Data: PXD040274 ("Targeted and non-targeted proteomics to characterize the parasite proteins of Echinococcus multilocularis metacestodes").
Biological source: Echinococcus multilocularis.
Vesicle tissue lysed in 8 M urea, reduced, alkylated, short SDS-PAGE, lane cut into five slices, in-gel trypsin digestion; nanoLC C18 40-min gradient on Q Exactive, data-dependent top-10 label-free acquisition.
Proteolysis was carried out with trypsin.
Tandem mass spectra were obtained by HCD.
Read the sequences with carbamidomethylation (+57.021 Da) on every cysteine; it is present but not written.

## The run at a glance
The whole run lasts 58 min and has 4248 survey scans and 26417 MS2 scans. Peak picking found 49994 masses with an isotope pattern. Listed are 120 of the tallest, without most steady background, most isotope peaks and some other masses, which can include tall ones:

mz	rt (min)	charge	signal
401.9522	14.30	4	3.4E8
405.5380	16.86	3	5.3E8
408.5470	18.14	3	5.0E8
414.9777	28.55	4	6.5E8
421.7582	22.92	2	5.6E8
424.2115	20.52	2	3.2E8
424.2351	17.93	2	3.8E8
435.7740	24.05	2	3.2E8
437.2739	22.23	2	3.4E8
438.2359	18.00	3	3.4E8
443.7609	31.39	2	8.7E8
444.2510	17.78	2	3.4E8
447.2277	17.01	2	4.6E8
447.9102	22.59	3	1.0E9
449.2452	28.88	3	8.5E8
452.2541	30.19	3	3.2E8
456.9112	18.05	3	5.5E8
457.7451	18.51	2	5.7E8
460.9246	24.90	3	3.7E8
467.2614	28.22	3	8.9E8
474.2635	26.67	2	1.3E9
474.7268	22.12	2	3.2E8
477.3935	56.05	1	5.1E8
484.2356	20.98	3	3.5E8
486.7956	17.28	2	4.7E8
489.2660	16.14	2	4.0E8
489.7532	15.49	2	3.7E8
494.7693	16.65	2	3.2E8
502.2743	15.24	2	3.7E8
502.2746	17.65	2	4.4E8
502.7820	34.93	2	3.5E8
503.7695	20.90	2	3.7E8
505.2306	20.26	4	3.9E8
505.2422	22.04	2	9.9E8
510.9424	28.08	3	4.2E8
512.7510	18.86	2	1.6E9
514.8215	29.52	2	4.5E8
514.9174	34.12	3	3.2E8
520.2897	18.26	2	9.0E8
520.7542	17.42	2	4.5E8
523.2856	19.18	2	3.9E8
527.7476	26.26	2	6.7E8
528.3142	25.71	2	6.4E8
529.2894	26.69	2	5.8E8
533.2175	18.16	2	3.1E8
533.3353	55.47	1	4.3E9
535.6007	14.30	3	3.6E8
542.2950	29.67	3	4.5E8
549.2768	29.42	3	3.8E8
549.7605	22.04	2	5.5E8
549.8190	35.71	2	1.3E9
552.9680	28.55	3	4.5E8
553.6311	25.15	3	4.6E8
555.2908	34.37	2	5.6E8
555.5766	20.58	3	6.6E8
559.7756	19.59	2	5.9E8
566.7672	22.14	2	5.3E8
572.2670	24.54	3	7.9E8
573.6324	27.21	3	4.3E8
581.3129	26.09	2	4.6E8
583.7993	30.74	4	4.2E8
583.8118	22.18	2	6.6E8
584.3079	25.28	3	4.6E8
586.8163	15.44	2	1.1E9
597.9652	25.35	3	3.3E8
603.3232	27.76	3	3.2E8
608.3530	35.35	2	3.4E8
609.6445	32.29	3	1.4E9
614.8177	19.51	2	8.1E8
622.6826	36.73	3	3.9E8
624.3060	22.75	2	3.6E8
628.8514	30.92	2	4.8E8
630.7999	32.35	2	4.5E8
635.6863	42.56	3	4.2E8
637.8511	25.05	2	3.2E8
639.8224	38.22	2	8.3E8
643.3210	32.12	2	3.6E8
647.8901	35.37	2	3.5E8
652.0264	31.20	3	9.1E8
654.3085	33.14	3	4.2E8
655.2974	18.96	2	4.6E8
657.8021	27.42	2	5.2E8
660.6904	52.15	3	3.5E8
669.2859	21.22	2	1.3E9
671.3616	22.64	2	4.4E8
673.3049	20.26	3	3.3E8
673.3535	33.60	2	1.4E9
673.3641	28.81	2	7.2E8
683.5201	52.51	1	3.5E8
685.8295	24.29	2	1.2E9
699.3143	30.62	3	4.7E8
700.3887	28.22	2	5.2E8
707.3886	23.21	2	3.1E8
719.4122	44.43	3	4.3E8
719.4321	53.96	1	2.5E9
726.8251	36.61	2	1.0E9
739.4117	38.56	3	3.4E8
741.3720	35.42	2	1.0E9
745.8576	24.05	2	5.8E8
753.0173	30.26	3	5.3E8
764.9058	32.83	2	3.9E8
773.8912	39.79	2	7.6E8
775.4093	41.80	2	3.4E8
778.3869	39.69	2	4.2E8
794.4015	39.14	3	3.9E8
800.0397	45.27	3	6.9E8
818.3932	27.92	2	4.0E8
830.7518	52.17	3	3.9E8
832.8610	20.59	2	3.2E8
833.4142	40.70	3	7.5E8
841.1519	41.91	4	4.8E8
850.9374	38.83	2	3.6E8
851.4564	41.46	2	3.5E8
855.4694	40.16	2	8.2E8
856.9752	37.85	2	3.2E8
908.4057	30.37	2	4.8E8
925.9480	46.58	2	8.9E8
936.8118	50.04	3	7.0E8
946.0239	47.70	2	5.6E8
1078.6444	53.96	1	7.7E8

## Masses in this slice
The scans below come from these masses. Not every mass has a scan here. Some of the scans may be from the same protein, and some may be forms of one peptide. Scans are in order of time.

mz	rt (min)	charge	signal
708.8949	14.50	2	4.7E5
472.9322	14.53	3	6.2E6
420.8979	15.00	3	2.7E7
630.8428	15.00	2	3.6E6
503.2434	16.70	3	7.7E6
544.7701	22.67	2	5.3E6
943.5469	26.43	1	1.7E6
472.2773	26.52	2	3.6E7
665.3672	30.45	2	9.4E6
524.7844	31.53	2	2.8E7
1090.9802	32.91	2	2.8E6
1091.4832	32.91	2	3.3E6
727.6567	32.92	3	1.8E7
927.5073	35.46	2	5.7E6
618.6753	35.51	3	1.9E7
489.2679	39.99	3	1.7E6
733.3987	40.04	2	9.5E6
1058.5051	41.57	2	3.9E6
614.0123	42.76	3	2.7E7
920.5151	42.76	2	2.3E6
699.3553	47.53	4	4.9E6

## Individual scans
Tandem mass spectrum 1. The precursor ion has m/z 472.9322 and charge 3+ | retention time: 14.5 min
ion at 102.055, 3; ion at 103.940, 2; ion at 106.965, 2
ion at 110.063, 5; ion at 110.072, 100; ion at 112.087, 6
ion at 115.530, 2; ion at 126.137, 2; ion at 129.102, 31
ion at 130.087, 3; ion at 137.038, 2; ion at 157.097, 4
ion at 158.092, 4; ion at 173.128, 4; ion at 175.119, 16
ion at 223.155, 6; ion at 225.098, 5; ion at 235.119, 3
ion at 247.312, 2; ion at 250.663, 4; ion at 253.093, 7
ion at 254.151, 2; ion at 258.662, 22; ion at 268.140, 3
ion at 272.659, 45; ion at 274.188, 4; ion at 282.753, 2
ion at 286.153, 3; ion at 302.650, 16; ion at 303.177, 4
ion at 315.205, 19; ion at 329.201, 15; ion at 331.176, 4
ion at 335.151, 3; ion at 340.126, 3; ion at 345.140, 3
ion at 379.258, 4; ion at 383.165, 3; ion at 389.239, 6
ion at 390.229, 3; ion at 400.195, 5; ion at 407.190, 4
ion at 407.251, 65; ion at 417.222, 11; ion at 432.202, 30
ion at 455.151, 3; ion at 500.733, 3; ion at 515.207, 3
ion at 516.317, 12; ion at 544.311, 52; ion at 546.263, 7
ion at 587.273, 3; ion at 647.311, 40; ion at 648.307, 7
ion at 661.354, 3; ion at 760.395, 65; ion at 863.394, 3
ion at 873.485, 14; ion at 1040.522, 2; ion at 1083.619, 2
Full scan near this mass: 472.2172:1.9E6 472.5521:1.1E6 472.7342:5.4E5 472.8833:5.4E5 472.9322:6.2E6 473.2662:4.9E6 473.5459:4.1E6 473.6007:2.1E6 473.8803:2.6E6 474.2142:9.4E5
Potential peptides:
1. RLHHILTENQR	secure
Identified fragments: {"y1": 175.119, "y2": 303.177, "y3": 417.222, "y4": 546.263, "y5": 647.311, "y6": 760.395, "y7": 873.485, "b3": 407.251, "b4": 544.311, "b4^2": 272.659, "b5^2": 329.201, "y1-NH3": 158.092, "y2-NH3": 286.153, "y3-NH3": 400.195, "b3-H2O": 389.239, "b3-NH3": 390.229, "a3": 379.258, "a4": 516.317, "int(TEN)": 345.140, "immonium E": 102.055, "immonium H": 110.072, "immonium R-NH3": 112.087}

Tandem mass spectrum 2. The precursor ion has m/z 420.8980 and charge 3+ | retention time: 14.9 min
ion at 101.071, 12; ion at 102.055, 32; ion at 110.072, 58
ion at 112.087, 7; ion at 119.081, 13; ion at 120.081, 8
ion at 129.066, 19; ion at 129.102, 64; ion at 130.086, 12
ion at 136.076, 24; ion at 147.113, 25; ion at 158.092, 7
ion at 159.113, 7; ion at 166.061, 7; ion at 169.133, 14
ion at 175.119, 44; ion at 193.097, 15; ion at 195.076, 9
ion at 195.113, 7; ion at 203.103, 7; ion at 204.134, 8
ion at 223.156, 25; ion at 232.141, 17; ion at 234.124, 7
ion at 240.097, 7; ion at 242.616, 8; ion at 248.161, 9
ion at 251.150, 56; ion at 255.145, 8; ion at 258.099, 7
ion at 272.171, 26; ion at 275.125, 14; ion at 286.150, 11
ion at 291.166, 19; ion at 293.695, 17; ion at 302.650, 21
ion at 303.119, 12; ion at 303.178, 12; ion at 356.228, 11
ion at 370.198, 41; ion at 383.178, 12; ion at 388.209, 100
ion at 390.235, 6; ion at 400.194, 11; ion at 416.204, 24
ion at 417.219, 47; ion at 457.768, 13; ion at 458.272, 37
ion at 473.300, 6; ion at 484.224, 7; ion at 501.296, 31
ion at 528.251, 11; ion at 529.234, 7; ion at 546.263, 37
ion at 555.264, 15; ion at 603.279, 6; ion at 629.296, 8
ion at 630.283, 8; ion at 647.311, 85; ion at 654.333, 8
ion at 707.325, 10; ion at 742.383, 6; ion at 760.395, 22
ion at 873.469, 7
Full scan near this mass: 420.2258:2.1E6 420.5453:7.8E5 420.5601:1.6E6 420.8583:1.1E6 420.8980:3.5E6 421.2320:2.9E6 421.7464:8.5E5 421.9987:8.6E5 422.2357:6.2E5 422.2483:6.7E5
Compared with scan 1, this peptide measures about 156.10 Da lighter. The peaks in common include that scan's y1, y2, y3, y4, y5 and y6. Shifted by that mass: that scan's b3 to 251.150 (b2 here), b4 to 388.209 (b3 here).
Potential peptides:
1. LHHILTENQR	secure
Identified fragments: {"y1": 175.119, "y2": 303.178, "y3": 417.219, "y4": 546.263, "y5": 647.311, "y6": 760.395, "b2": 251.150, "b3": 388.209, "b4": 501.296, "y1-NH3": 158.092, "y2-NH3": 286.150, "y3-NH3": 400.194, "y4-H2O": 528.251, "y4-NH3": 529.234, "y5-H2O": 629.296, "y5-NH3": 630.283, "y6-H2O": 742.383, "b3-H2O": 370.198, "a2": 223.156, "a4": 473.300, "int(HH)": 275.125, "immonium Q": 101.071, "immonium E": 102.055, "immonium H": 110.072, "immonium R-NH3": 112.087}
Probably mixed in: KVQPVDSDVSGK [z=3] - y1 147.113, y2 204.134, y3 291.166, b3 356.228, y4 390.235, y7 707.325

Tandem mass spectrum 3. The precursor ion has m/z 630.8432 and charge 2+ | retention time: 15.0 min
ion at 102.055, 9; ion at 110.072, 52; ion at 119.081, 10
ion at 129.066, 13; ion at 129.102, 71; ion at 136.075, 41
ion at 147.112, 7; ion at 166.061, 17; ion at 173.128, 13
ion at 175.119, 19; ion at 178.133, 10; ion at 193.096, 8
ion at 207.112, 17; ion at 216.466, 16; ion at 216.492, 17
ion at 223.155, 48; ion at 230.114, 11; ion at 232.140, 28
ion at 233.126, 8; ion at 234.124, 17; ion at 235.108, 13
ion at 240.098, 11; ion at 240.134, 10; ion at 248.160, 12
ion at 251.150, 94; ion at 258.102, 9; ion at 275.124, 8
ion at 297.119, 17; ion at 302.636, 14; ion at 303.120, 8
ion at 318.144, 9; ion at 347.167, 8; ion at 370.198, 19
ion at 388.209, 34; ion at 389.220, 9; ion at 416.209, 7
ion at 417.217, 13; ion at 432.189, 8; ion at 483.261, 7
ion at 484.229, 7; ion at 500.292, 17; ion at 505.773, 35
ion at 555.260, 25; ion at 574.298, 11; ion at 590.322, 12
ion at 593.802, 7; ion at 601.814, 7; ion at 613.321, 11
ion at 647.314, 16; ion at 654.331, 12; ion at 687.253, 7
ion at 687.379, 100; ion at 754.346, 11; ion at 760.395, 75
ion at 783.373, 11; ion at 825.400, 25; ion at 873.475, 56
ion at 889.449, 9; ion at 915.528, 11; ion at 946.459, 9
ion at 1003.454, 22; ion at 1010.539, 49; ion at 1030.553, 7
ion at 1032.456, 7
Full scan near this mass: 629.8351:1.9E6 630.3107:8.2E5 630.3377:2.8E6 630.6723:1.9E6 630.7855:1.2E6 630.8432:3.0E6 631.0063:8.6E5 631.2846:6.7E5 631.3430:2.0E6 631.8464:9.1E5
Same neutral mass as scan 2, at another charge and at about the same time. Recurring here: scan 2's b2, b3, y1, y3, y5 and y6.
Potential peptides:
1. LHHILTENQR	secure
Identified fragments: {"y1": 175.119, "y3": 417.217, "y5": 647.314, "y6": 760.395, "y7": 873.475, "y8": 1010.539, "y8^2": 505.773, "y9^2": 574.298, "b2": 251.150, "b3": 388.209, "b3-H2O": 370.198, "a2": 223.155, "int(HH)": 275.124, "immonium E": 102.055, "immonium H": 110.072}

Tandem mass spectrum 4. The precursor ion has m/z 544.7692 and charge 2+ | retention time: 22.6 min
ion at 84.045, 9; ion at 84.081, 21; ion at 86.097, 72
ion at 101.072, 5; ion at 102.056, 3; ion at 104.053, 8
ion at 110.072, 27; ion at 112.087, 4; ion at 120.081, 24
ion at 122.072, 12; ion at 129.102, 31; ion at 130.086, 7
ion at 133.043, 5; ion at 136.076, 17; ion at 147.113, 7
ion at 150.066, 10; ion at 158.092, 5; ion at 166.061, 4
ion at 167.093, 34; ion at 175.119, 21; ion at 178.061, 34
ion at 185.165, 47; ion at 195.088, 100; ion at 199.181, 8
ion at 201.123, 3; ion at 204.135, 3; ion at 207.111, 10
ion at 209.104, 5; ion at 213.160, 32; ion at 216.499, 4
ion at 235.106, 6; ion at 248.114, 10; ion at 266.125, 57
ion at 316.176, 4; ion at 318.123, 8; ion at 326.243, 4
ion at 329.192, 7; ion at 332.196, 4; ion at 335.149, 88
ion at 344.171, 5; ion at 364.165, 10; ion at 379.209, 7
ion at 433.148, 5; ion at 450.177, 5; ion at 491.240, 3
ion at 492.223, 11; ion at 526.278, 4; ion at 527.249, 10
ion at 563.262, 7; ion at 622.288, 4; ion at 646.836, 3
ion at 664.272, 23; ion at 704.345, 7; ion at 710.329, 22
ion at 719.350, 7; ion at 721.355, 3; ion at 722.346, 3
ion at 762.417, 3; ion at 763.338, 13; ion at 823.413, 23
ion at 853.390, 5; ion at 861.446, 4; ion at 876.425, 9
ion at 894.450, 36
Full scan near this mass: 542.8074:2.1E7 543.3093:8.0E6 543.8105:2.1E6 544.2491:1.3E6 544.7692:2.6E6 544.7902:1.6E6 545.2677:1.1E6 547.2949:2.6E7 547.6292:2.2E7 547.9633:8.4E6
Potential peptides:
1. GHALFIDCR	secure
Identified fragments: {"y1": 175.119, "y2": 335.149, "y3": 450.177, "y4": 563.262, "y5": 710.329, "y6": 823.413, "y7": 894.450, "b2": 195.088, "b3": 266.125, "b4": 379.209, "b5": 526.278, "y1-NH3": 158.092, "y2-NH3": 318.123, "y3-NH3": 433.148, "b3-H2O": 248.114, "a2": 167.093, "int(HA)": 209.104, "int(ALF)": 332.196, "immonium L/I": 86.097, "immonium H": 110.072, "immonium R-NH3": 112.087, "immonium F": 120.081, "immonium C(cam)": 133.043}

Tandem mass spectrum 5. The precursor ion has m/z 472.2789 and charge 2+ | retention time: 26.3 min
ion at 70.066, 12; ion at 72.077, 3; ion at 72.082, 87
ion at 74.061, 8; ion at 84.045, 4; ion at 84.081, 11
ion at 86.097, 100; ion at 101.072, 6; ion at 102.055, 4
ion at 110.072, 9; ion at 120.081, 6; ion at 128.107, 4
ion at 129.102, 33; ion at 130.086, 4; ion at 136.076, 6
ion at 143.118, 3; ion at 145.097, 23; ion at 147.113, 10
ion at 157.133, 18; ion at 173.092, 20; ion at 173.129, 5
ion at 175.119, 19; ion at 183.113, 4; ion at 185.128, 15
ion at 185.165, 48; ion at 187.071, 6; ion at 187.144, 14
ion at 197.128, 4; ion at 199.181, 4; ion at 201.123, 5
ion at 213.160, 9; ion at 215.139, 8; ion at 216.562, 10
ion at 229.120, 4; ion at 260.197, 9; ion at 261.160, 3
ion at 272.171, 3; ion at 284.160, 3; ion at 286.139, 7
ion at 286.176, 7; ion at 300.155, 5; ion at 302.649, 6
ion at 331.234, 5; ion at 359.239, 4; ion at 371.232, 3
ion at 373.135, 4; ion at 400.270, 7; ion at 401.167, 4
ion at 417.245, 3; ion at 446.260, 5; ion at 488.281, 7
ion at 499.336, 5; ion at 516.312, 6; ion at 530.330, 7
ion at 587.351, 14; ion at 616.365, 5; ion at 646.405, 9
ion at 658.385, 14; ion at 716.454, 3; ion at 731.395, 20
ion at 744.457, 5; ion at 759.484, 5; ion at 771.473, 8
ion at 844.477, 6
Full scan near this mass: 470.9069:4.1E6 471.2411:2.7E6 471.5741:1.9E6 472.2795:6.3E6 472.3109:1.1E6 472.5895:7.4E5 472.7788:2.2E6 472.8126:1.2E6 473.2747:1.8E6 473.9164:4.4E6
Potential peptides:
1. VLDAVDAIK	secure
Identified fragments: {"y1": 147.113, "y2": 260.197, "y3": 331.234, "y4": 446.260, "y6": 616.365, "y7": 731.395, "y8": 844.477, "b2": 213.160, "y1-H2O": 129.102, "y1-NH3": 130.086, "a2": 185.165, "int(AI-CO)": 157.133, "int(AI)": 185.128, "int(DA)": 187.071, "int(LD-CO)": 201.123, "int(LD)": 229.120, "int(DAV)": 286.139, "int(LDA)": 300.155, "int(DAVD)": 401.167, "immonium V": 72.082, "immonium K-NH3": 84.081, "immonium L/I": 86.097}
Probably mixed in: TALAVEIAR [z=2] - b2 173.092, y1 175.119, b3 286.176, y3 359.239, y4 488.281, y5 587.351, y6 658.385, y7 771.473

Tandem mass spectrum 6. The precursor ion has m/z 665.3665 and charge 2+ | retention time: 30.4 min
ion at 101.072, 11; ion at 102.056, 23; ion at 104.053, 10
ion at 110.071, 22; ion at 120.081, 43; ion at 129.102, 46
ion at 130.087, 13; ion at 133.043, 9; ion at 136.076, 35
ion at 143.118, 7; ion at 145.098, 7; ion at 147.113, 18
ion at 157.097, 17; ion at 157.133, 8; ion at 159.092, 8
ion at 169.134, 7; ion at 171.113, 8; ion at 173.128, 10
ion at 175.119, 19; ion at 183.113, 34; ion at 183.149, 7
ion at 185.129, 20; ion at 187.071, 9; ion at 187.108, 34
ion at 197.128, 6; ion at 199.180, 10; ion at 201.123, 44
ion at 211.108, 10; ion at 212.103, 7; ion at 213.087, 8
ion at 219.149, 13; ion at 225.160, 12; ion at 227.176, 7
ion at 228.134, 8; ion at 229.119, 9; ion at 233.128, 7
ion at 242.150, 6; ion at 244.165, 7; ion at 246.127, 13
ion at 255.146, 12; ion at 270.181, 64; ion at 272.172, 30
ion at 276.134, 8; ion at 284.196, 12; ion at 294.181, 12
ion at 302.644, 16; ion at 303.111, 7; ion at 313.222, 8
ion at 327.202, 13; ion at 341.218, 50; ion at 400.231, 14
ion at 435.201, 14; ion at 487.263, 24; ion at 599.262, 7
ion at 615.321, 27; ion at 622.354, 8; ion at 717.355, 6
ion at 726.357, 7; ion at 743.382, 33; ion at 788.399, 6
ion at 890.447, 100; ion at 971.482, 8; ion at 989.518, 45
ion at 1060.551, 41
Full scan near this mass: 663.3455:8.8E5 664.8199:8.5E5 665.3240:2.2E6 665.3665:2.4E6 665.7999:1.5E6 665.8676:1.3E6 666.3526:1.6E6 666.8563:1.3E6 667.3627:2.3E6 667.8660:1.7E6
Potential peptides:
1. GVIAVFQQSGAPR	secure
Identified fragments: {"y1": 175.119, "y2": 272.172, "y4": 400.231, "y5": 487.263, "y6": 615.321, "y7": 743.382, "y8": 890.447, "y9": 989.518, "y10": 1060.551, "b2": 157.097, "b3": 270.181, "b4": 341.218, "y2-NH3": 255.146, "y7-NH3": 726.357, "a2": 129.102, "a4": 313.222, "int(AV-CO)": 143.118, "int(IA-CO)": 157.133, "int(AV)": 171.113, "int(IA)": 185.129, "int(FQ)": 276.134, "int(VIA)": 284.196, "immonium Q": 101.072, "immonium F": 120.081}

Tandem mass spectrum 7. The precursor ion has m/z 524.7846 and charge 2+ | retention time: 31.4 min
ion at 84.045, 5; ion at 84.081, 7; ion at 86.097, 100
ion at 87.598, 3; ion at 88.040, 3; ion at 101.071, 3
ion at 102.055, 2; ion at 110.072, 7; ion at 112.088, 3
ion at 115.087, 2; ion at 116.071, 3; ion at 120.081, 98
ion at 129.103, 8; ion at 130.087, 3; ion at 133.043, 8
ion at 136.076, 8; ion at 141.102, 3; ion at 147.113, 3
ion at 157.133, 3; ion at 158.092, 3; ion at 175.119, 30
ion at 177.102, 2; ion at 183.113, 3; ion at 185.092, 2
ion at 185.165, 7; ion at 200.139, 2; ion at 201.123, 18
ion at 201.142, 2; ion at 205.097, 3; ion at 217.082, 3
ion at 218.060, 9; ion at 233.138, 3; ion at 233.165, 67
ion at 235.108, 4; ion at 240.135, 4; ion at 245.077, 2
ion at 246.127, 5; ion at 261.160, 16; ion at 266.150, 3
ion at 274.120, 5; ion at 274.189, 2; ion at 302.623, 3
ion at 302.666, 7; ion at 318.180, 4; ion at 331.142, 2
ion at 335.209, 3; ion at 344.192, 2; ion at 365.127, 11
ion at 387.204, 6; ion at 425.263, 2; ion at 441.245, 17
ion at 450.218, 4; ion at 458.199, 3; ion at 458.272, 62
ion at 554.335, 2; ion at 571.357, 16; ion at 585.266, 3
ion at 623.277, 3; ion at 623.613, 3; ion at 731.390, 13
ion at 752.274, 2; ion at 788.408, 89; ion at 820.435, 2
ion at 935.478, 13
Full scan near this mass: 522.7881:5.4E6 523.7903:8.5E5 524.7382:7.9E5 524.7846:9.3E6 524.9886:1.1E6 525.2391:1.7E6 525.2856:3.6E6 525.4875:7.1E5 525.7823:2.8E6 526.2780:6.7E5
Potential peptides:
1. LFGCIPSVR	secure
Identified fragments: {"y1": 175.119, "y2": 274.189, "y4": 458.272, "y5": 571.357, "y6": 731.390, "y7": 788.408, "y8": 935.478, "b2": 261.160, "b3": 318.180, "y1-NH3": 158.092, "y3-NH3": 344.192, "y4-NH3": 441.245, "y5-NH3": 554.335, "a2": 233.165, "int(FG-CO)": 177.102, "int(PS)": 185.092, "int(FG)": 205.097, "int(GC)": 218.060, "int(CI-CO)": 246.127, "int(CI)": 274.120, "int(GCI)": 331.142, "int(FGC)": 365.127, "immonium L/I": 86.097, "immonium R-NH3": 112.088, "immonium F": 120.081, "immonium C(cam)": 133.043}

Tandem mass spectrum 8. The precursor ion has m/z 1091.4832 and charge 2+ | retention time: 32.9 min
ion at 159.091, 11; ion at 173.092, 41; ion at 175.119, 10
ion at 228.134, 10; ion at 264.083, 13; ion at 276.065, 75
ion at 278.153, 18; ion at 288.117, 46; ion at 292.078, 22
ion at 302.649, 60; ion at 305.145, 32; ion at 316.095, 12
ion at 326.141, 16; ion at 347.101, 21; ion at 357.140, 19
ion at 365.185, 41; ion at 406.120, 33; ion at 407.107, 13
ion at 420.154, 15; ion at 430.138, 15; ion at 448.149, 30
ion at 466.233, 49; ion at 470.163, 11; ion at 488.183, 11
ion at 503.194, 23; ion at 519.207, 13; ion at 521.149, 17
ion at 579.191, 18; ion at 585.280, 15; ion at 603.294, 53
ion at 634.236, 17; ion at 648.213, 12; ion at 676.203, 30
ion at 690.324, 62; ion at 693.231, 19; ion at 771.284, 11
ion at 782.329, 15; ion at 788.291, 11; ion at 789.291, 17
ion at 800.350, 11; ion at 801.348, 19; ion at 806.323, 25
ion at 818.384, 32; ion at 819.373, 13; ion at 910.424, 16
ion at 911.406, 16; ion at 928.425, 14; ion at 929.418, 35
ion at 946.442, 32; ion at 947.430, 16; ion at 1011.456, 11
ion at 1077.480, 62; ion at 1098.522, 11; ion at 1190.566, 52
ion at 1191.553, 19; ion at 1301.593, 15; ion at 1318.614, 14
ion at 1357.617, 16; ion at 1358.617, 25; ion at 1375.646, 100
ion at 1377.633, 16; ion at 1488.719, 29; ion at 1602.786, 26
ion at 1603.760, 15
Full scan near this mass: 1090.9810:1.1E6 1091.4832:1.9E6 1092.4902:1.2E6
Potential peptides:
1. TADCMNLGQLMQQSHTSMK isolated at M+1	secure
Identified fragments: {"y2": 278.153, "y3": 365.185, "y4": 466.233, "y5": 603.294, "y6": 690.324, "y7": 818.384, "y8": 946.442, "y9": 1077.480, "y10": 1190.566, "y11": 1318.614, "y12": 1375.646, "y13": 1488.719, "y14": 1602.786, "y16^2": 947.430, "b2": 173.092, "b3": 288.117, "b4": 448.149, "b5": 579.191, "b6": 693.231, "b7": 806.323, "y5-H2O": 585.280, "y7-NH3": 801.348, "y8-H2O": 928.425, "y8-NH3": 929.418, "y11-NH3": 1301.593, "y12-H2O": 1357.617, "y12-NH3": 1358.617, "b4-H2O": 430.138, "b6-NH3": 676.203, "b7-NH3": 789.291, "a4": 420.154, "int(NL)": 228.134, "int(CM-CO)": 264.083, "int(DC)": 276.065, "int(CM)": 292.078, "int(ADC)": 347.101, "int(CMN)": 406.120, "int(DCM)": 407.107, "int(CMNL)": 519.207, "int(DCMN)": 521.149}

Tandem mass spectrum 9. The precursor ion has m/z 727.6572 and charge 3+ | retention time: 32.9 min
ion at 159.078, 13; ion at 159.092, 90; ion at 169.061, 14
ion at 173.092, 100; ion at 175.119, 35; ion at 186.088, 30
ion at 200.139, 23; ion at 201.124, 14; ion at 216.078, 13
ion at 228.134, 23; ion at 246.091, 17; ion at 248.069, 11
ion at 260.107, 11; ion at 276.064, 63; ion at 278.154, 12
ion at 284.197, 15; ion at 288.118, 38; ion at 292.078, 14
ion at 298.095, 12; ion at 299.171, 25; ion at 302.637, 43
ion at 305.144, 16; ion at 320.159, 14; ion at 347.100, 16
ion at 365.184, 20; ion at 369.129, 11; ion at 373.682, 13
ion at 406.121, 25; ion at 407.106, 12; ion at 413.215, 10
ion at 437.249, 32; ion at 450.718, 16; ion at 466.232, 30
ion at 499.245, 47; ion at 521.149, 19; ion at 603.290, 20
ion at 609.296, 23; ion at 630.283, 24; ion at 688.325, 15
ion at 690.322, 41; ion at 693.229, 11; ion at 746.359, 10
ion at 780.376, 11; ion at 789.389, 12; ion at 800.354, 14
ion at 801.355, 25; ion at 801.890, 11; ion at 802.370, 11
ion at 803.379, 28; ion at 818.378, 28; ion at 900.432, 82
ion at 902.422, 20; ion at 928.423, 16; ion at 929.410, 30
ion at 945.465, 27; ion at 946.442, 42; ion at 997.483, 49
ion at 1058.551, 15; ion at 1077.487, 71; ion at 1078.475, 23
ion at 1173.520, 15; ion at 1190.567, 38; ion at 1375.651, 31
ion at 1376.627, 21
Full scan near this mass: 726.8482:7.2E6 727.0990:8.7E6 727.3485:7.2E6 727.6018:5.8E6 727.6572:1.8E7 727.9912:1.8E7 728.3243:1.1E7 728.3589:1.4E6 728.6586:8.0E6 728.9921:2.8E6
Potential peptides:
1. TADCMNLGQLMQQSHTSMK	secure
Identified fragments: {"y2": 278.154, "y3": 365.184, "y4": 466.232, "y5": 603.290, "y6": 690.322, "y7": 818.378, "y8": 946.442, "y9": 1077.487, "y10": 1190.567, "y12": 1375.651, "y12^2": 688.325, "y14^2": 801.890, "b2": 173.092, "b3": 288.118, "b6": 693.229, "y7-NH3": 801.355, "y8-H2O": 928.423, "y8-NH3": 929.410, "int(LGQ)": 299.171, "int(ADC)": 347.100, "int(CMN)": 406.121, "int(DCM)": 407.106, "int(NLGQ)": 413.215, "int(DCMN)": 521.149}

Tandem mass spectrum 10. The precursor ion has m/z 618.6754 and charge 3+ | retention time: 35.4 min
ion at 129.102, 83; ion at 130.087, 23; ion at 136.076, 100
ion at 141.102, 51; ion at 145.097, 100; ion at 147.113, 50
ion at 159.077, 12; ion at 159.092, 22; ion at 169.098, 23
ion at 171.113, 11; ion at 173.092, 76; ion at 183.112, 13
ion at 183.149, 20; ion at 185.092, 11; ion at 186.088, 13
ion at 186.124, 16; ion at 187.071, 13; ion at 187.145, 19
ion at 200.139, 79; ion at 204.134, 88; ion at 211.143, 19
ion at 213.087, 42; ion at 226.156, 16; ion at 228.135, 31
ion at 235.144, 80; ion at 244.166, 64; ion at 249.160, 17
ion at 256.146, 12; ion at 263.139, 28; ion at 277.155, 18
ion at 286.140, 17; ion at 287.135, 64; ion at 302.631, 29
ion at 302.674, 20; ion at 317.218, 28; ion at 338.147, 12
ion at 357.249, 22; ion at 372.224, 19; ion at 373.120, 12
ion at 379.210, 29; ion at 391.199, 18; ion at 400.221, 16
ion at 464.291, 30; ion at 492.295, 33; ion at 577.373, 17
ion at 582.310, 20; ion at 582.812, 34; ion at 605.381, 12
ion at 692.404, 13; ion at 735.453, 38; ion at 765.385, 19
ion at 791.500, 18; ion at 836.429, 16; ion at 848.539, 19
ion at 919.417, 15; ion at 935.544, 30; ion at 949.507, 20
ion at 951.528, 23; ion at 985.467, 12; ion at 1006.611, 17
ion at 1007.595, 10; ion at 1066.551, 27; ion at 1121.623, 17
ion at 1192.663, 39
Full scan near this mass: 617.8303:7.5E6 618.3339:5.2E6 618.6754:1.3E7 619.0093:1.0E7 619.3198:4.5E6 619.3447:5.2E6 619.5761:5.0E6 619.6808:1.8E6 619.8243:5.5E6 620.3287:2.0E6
Potential peptides:
1. TANIYVADASLGAHILPK	secure
Identified fragments: {"y1": 147.113, "y2": 244.166, "y3": 357.249, "y7": 735.453, "y8": 848.539, "y10": 1006.611, "y11": 1121.623, "y12": 1192.663, "b2": 173.092, "b3": 287.135, "b4": 400.221, "y1-H2O": 129.102, "y1-NH3": 130.087, "y2-H2O": 226.156, "a2": 145.097, "a4": 372.224, "int(VAD)": 286.140, "int(LGAH)": 379.210, "int(NIY)": 391.199, "immonium Y": 136.076}

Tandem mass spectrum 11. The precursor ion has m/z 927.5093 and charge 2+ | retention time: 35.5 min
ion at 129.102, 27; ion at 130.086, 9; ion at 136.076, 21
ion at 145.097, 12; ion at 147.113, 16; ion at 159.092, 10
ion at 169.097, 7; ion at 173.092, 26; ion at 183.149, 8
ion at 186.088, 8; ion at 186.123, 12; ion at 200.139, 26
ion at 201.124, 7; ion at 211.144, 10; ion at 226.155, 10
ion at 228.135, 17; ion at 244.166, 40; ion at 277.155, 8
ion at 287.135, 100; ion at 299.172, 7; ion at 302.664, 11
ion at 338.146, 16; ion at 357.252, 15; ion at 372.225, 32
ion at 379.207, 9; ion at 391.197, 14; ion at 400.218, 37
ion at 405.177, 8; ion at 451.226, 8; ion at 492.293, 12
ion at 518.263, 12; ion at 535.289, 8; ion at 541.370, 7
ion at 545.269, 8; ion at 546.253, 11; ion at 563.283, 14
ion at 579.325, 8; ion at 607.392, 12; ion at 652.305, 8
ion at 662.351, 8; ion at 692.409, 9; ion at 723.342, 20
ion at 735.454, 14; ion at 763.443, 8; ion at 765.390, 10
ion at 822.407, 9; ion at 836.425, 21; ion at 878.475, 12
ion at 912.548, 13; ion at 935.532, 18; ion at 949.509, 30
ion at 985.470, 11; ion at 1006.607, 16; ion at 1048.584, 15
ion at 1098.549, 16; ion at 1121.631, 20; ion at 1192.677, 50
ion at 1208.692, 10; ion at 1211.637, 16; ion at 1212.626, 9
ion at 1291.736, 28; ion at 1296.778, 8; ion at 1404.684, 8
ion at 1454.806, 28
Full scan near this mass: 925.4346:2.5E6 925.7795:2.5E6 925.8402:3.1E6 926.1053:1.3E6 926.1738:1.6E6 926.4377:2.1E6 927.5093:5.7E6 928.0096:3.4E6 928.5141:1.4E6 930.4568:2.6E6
The same neutral mass as scan 10, in a different charge state and at about the same time. Recurring here: scan 10's b4, y1, y2, y3, y7, y10, y11 and y12.
Potential peptides:
1. TANIYVADASLGAHILPK	secure
Identified fragments: {"y1": 147.113, "y2": 244.166, "y3": 357.252, "y5": 607.392, "y7": 735.454, "y10": 1006.607, "y11": 1121.631, "y12": 1192.677, "y13": 1291.736, "y14": 1454.806, "b2": 173.092, "b3": 287.135, "b4": 400.218, "b5": 563.283, "b6": 662.351, "y1-H2O": 129.102, "y1-NH3": 130.086, "y2-H2O": 226.155, "b5-H2O": 545.269, "b5-NH3": 546.253, "a2": 145.097, "a4": 372.225, "a5": 535.289, "int(LP-CO)": 183.149, "int(AN)": 186.088, "int(NI-CO)": 200.139, "int(SL)": 201.124, "int(LP)": 211.144, "int(NI)": 228.135, "int(IY)": 277.155, "int(ANI)": 299.172, "int(LGAH)": 379.207, "int(NIY)": 391.197, "immonium Y": 136.076}

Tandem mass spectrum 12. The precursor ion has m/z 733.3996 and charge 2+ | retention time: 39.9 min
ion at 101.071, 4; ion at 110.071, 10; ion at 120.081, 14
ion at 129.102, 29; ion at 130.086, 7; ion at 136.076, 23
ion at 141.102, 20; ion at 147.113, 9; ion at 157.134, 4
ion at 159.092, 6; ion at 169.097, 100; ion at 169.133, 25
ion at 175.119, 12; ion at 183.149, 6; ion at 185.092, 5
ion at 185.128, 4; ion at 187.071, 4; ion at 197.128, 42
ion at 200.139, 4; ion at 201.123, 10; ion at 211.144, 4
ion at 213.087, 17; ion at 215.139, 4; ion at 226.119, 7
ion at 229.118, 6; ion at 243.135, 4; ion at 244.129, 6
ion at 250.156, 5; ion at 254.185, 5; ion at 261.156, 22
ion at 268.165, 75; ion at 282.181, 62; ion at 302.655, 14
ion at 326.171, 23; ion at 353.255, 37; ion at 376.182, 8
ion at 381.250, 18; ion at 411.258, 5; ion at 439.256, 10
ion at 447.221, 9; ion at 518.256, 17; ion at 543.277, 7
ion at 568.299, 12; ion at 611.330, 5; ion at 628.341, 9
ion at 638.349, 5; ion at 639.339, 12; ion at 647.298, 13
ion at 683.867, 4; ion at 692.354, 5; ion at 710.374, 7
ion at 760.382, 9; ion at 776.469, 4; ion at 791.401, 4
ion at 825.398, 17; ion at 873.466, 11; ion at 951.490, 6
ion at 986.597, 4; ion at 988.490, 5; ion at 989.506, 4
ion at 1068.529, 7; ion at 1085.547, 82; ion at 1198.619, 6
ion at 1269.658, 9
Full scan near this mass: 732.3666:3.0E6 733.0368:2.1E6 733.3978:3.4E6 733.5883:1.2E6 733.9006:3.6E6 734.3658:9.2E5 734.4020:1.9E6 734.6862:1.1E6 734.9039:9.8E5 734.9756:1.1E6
Potential peptides:
1. VPALPDLLEAADNK	secure
Identified fragments: {"y1": 147.113, "y2": 261.156, "y3": 376.182, "y4": 447.221, "y5": 518.256, "y6": 647.298, "y7": 760.382, "y8": 873.466, "y9": 988.490, "y10": 1085.547, "y10^2": 543.277, "y12": 1269.658, "y13^2": 683.867, "b2": 197.128, "b3": 268.165, "b4": 381.250, "y1-H2O": 129.102, "y1-NH3": 130.086, "y2-NH3": 244.129, "y10-NH3": 1068.529, "b3-H2O": 250.156, "a2": 169.133, "a4": 353.255, "int(PA-CO)": 141.102, "int(AL-CO)": 157.134, "int(PA)": 169.097, "int(LP-CO)": 183.149, "int(PD-CO)": 185.092, "int(AL)": 185.128, "int(AD)": 187.071, "int(DL-CO)": 201.123, "int(LP)": 211.144, "int(PD)": 213.087, "int(LE-CO)": 215.139, "int(DL)": 229.118, "int(LE)": 243.135, "int(PAL)": 282.181, "int(LPD)": 326.171, "int(LPDL)": 439.256, "int(PDLLE)": 568.299}

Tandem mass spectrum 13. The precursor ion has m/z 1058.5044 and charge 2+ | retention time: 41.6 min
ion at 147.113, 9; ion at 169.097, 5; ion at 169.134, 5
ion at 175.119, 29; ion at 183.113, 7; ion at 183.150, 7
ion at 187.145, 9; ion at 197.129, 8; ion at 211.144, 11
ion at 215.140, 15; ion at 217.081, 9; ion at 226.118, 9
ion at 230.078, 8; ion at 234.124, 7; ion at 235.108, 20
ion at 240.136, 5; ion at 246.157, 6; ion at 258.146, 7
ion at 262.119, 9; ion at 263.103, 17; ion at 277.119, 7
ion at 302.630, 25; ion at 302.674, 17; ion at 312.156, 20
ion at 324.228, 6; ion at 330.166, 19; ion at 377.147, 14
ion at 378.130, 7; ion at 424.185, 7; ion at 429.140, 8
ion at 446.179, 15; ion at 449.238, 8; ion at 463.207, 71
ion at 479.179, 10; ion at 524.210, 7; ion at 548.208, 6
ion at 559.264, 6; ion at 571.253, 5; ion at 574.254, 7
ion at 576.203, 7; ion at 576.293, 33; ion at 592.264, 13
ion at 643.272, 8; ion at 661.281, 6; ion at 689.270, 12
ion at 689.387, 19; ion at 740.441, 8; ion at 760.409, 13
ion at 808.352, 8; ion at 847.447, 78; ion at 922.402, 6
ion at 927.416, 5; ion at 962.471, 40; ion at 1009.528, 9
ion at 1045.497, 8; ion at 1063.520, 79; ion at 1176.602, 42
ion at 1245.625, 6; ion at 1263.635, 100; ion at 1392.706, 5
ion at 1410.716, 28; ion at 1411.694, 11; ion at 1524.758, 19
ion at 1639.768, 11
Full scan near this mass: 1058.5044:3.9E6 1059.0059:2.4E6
Potential peptides:
1. LTDFDNFSLTDSALICQR	secure
Identified fragments: {"y1": 175.119, "y3": 463.207, "y4": 576.293, "y5": 689.387, "y6": 760.409, "y7": 847.447, "y8": 962.471, "y9": 1063.520, "y10": 1176.602, "y11": 1263.635, "y12": 1410.716, "y13": 1524.758, "y14": 1639.768, "b2": 215.140, "b3": 330.166, "b5": 592.264, "y3-NH3": 446.179, "y4-NH3": 559.264, "y9-H2O": 1045.497, "y11-H2O": 1245.625, "y12-H2O": 1392.706, "b2-H2O": 197.129, "b3-H2O": 312.156, "b5-H2O": 574.254, "b6-NH3": 689.270, "b8-H2O": 922.402, "a2": 187.145, "int(TD)": 217.081, "int(DN)": 230.078, "int(NF-CO)": 234.124, "int(FS)": 235.108, "int(NF)": 262.119, "int(DF)": 263.103, "int(FDN)": 377.147, "int(DFD)": 378.130, "int(FSLT)": 449.238, "int(TDFD)": 479.179, "int(FDNF)": 524.210}

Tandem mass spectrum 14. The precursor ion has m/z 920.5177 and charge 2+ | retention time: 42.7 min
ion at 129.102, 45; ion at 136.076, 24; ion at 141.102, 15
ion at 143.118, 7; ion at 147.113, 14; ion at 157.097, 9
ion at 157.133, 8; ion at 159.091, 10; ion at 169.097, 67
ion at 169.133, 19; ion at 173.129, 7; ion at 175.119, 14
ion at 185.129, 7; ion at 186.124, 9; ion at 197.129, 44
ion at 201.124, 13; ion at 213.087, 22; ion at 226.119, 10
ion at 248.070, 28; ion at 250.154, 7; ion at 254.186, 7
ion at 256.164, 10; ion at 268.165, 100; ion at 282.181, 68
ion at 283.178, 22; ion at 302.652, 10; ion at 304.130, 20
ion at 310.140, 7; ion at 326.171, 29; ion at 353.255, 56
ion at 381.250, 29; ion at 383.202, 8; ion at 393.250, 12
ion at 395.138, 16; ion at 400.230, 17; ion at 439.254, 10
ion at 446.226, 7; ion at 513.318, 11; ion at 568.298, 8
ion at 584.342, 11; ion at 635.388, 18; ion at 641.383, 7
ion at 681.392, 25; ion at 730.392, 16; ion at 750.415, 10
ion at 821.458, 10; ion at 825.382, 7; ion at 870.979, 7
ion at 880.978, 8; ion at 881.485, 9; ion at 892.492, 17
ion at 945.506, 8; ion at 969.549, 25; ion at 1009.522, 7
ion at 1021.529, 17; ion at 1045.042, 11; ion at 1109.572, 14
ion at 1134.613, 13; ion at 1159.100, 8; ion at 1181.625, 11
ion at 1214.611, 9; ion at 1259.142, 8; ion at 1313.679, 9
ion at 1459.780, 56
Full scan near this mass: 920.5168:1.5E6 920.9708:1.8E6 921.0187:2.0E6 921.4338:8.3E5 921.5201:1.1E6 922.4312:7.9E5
Compared with scan 12, the neutral mass is about 374.24 Da heavier. Shared peaks include that scan's b2, b3, b4 and y1. Moved by the same mass: scan 12's y2 to 635.388 (y5 here), y3 to 750.415 (y6 here), y4 to 821.458 (y7 here), y5 to 892.492 (y8 here), y6 to 1021.529 (y9 here).
Potential peptides:
1. VPALPDLLEAADNKFVK	secure
Identified fragments: {"y1": 147.113, "y3": 393.250, "y5": 635.388, "y6": 750.415, "y7": 821.458, "y8": 892.492, "y9": 1021.529, "y10": 1134.613, "y13": 1459.780, "y13^2": 730.392, "y16^2": 870.979, "b2": 197.129, "b3": 268.165, "b4": 381.250, "y1-H2O": 129.102, "b3-H2O": 250.154, "a2": 169.133, "a4": 353.255, "int(PAL)": 282.181, "int(LPD)": 326.171, "int(LPDL)": 439.254, "int(PDLLE)": 568.298}

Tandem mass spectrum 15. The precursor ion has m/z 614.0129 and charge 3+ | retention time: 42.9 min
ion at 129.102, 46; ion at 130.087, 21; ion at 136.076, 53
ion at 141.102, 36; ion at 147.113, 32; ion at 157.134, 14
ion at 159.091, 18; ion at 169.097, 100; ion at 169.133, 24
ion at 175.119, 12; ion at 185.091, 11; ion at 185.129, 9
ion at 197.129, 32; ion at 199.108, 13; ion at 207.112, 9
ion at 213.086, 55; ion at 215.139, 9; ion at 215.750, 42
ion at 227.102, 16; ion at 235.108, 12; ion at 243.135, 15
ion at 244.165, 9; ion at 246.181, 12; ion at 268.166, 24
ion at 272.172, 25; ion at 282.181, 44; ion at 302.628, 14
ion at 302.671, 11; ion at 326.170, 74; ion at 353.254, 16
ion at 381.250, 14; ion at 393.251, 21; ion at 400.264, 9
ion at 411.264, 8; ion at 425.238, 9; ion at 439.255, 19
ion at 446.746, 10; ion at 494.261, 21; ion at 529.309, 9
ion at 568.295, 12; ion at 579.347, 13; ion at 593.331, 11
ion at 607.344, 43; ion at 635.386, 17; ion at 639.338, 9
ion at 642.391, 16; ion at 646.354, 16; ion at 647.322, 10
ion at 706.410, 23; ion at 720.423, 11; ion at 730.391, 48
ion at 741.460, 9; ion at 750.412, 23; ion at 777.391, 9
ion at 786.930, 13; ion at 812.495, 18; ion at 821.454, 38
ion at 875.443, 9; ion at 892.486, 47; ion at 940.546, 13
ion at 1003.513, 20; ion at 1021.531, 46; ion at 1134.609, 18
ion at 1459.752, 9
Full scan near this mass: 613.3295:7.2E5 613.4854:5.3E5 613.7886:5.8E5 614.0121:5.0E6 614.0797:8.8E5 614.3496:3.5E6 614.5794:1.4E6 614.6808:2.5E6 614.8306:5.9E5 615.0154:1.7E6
The same neutral mass as scan 14, at another charge and at about the same time. The peaks in common include that scan's y5, y6, y7, y8, y9, y10, y13 and y13^2.
Potential peptides:
1. VPALPDLLEAADNKFVK	secure
Identified fragments: {"y1": 147.113, "y2": 246.181, "y3": 393.251, "y5": 635.386, "y6": 750.412, "y7": 821.454, "y8": 892.486, "y8^2": 446.746, "y9": 1021.531, "y10": 1134.609, "y13": 1459.752, "y13^2": 730.391, "y14^2": 786.930, "b2": 197.129, "b3": 268.166, "b4": 381.250, "b6": 593.331, "b7": 706.410, "y1-H2O": 129.102, "y1-NH3": 130.087, "y9-H2O": 1003.513, "a2": 169.133, "a4": 353.254, "int(PAL)": 282.181, "int(LPD)": 326.170, "int(LPDL)": 439.255, "int(PALPD)": 494.261, "int(PDLLE)": 568.295, "int(PALPDL)": 607.344, "int(PDLLEA)": 639.338}

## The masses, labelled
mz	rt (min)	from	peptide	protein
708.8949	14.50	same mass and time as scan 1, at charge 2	RLHHILTENQR	Galactokinase (A0A068YNQ2)
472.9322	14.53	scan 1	RLHHILTENQR	Galactokinase (A0A068YNQ2)
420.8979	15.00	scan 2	LHHILTENQR	Galactokinase (A0A068YNQ2)
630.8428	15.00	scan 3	LHHILTENQR	Galactokinase (A0A068YNQ2)
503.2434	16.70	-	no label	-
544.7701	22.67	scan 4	GHALFIDCR	Galactokinase (A0A068YNQ2)
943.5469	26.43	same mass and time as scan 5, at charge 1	VLDAVDAIK	Galactokinase (A0A068YNQ2)
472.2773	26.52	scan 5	VLDAVDAIK	Galactokinase (A0A068YNQ2)
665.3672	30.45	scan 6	GVIAVFQQSGAPR	Galactokinase (A0A068YNQ2)
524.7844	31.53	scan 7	LFGCIPSVR	Galactokinase (A0A068YNQ2)
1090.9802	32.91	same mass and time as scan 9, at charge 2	TADCMNLGQLMQQSHTSMK	Galactokinase (A0A068YNQ2)
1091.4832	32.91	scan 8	TADCMNLGQLMQQSHTSMK isolated at M+1	Galactokinase (A0A068YNQ2)
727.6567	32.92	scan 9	TADCMNLGQLMQQSHTSMK	Galactokinase (A0A068YNQ2)
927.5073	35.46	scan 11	TANIYVADASLGAHILPK	Galactokinase (A0A068YNQ2)
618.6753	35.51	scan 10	TANIYVADASLGAHILPK	Galactokinase (A0A068YNQ2)
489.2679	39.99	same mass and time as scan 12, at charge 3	VPALPDLLEAADNK	Galactokinase (A0A068YNQ2)
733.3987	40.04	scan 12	VPALPDLLEAADNK	Galactokinase (A0A068YNQ2)
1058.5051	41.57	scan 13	LTDFDNFSLTDSALICQR	Galactokinase (A0A068YNQ2)
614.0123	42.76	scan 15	VPALPDLLEAADNKFVK	Galactokinase (A0A068YNQ2)
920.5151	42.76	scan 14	VPALPDLLEAADNKFVK	Galactokinase (A0A068YNQ2)
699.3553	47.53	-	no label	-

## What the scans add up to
- Scans 1, 2, 3, 4, 5, 6, 7, 8, 9, 10, 11, 12, 13, 14 and 15: 11 peptides of Galactokinase (EmuJ_001142200, A0A068YNQ2). These scans cover residues 6-31, 116-128, 163-180, 204-212, 292-330 and 390-407 of its 422 residues.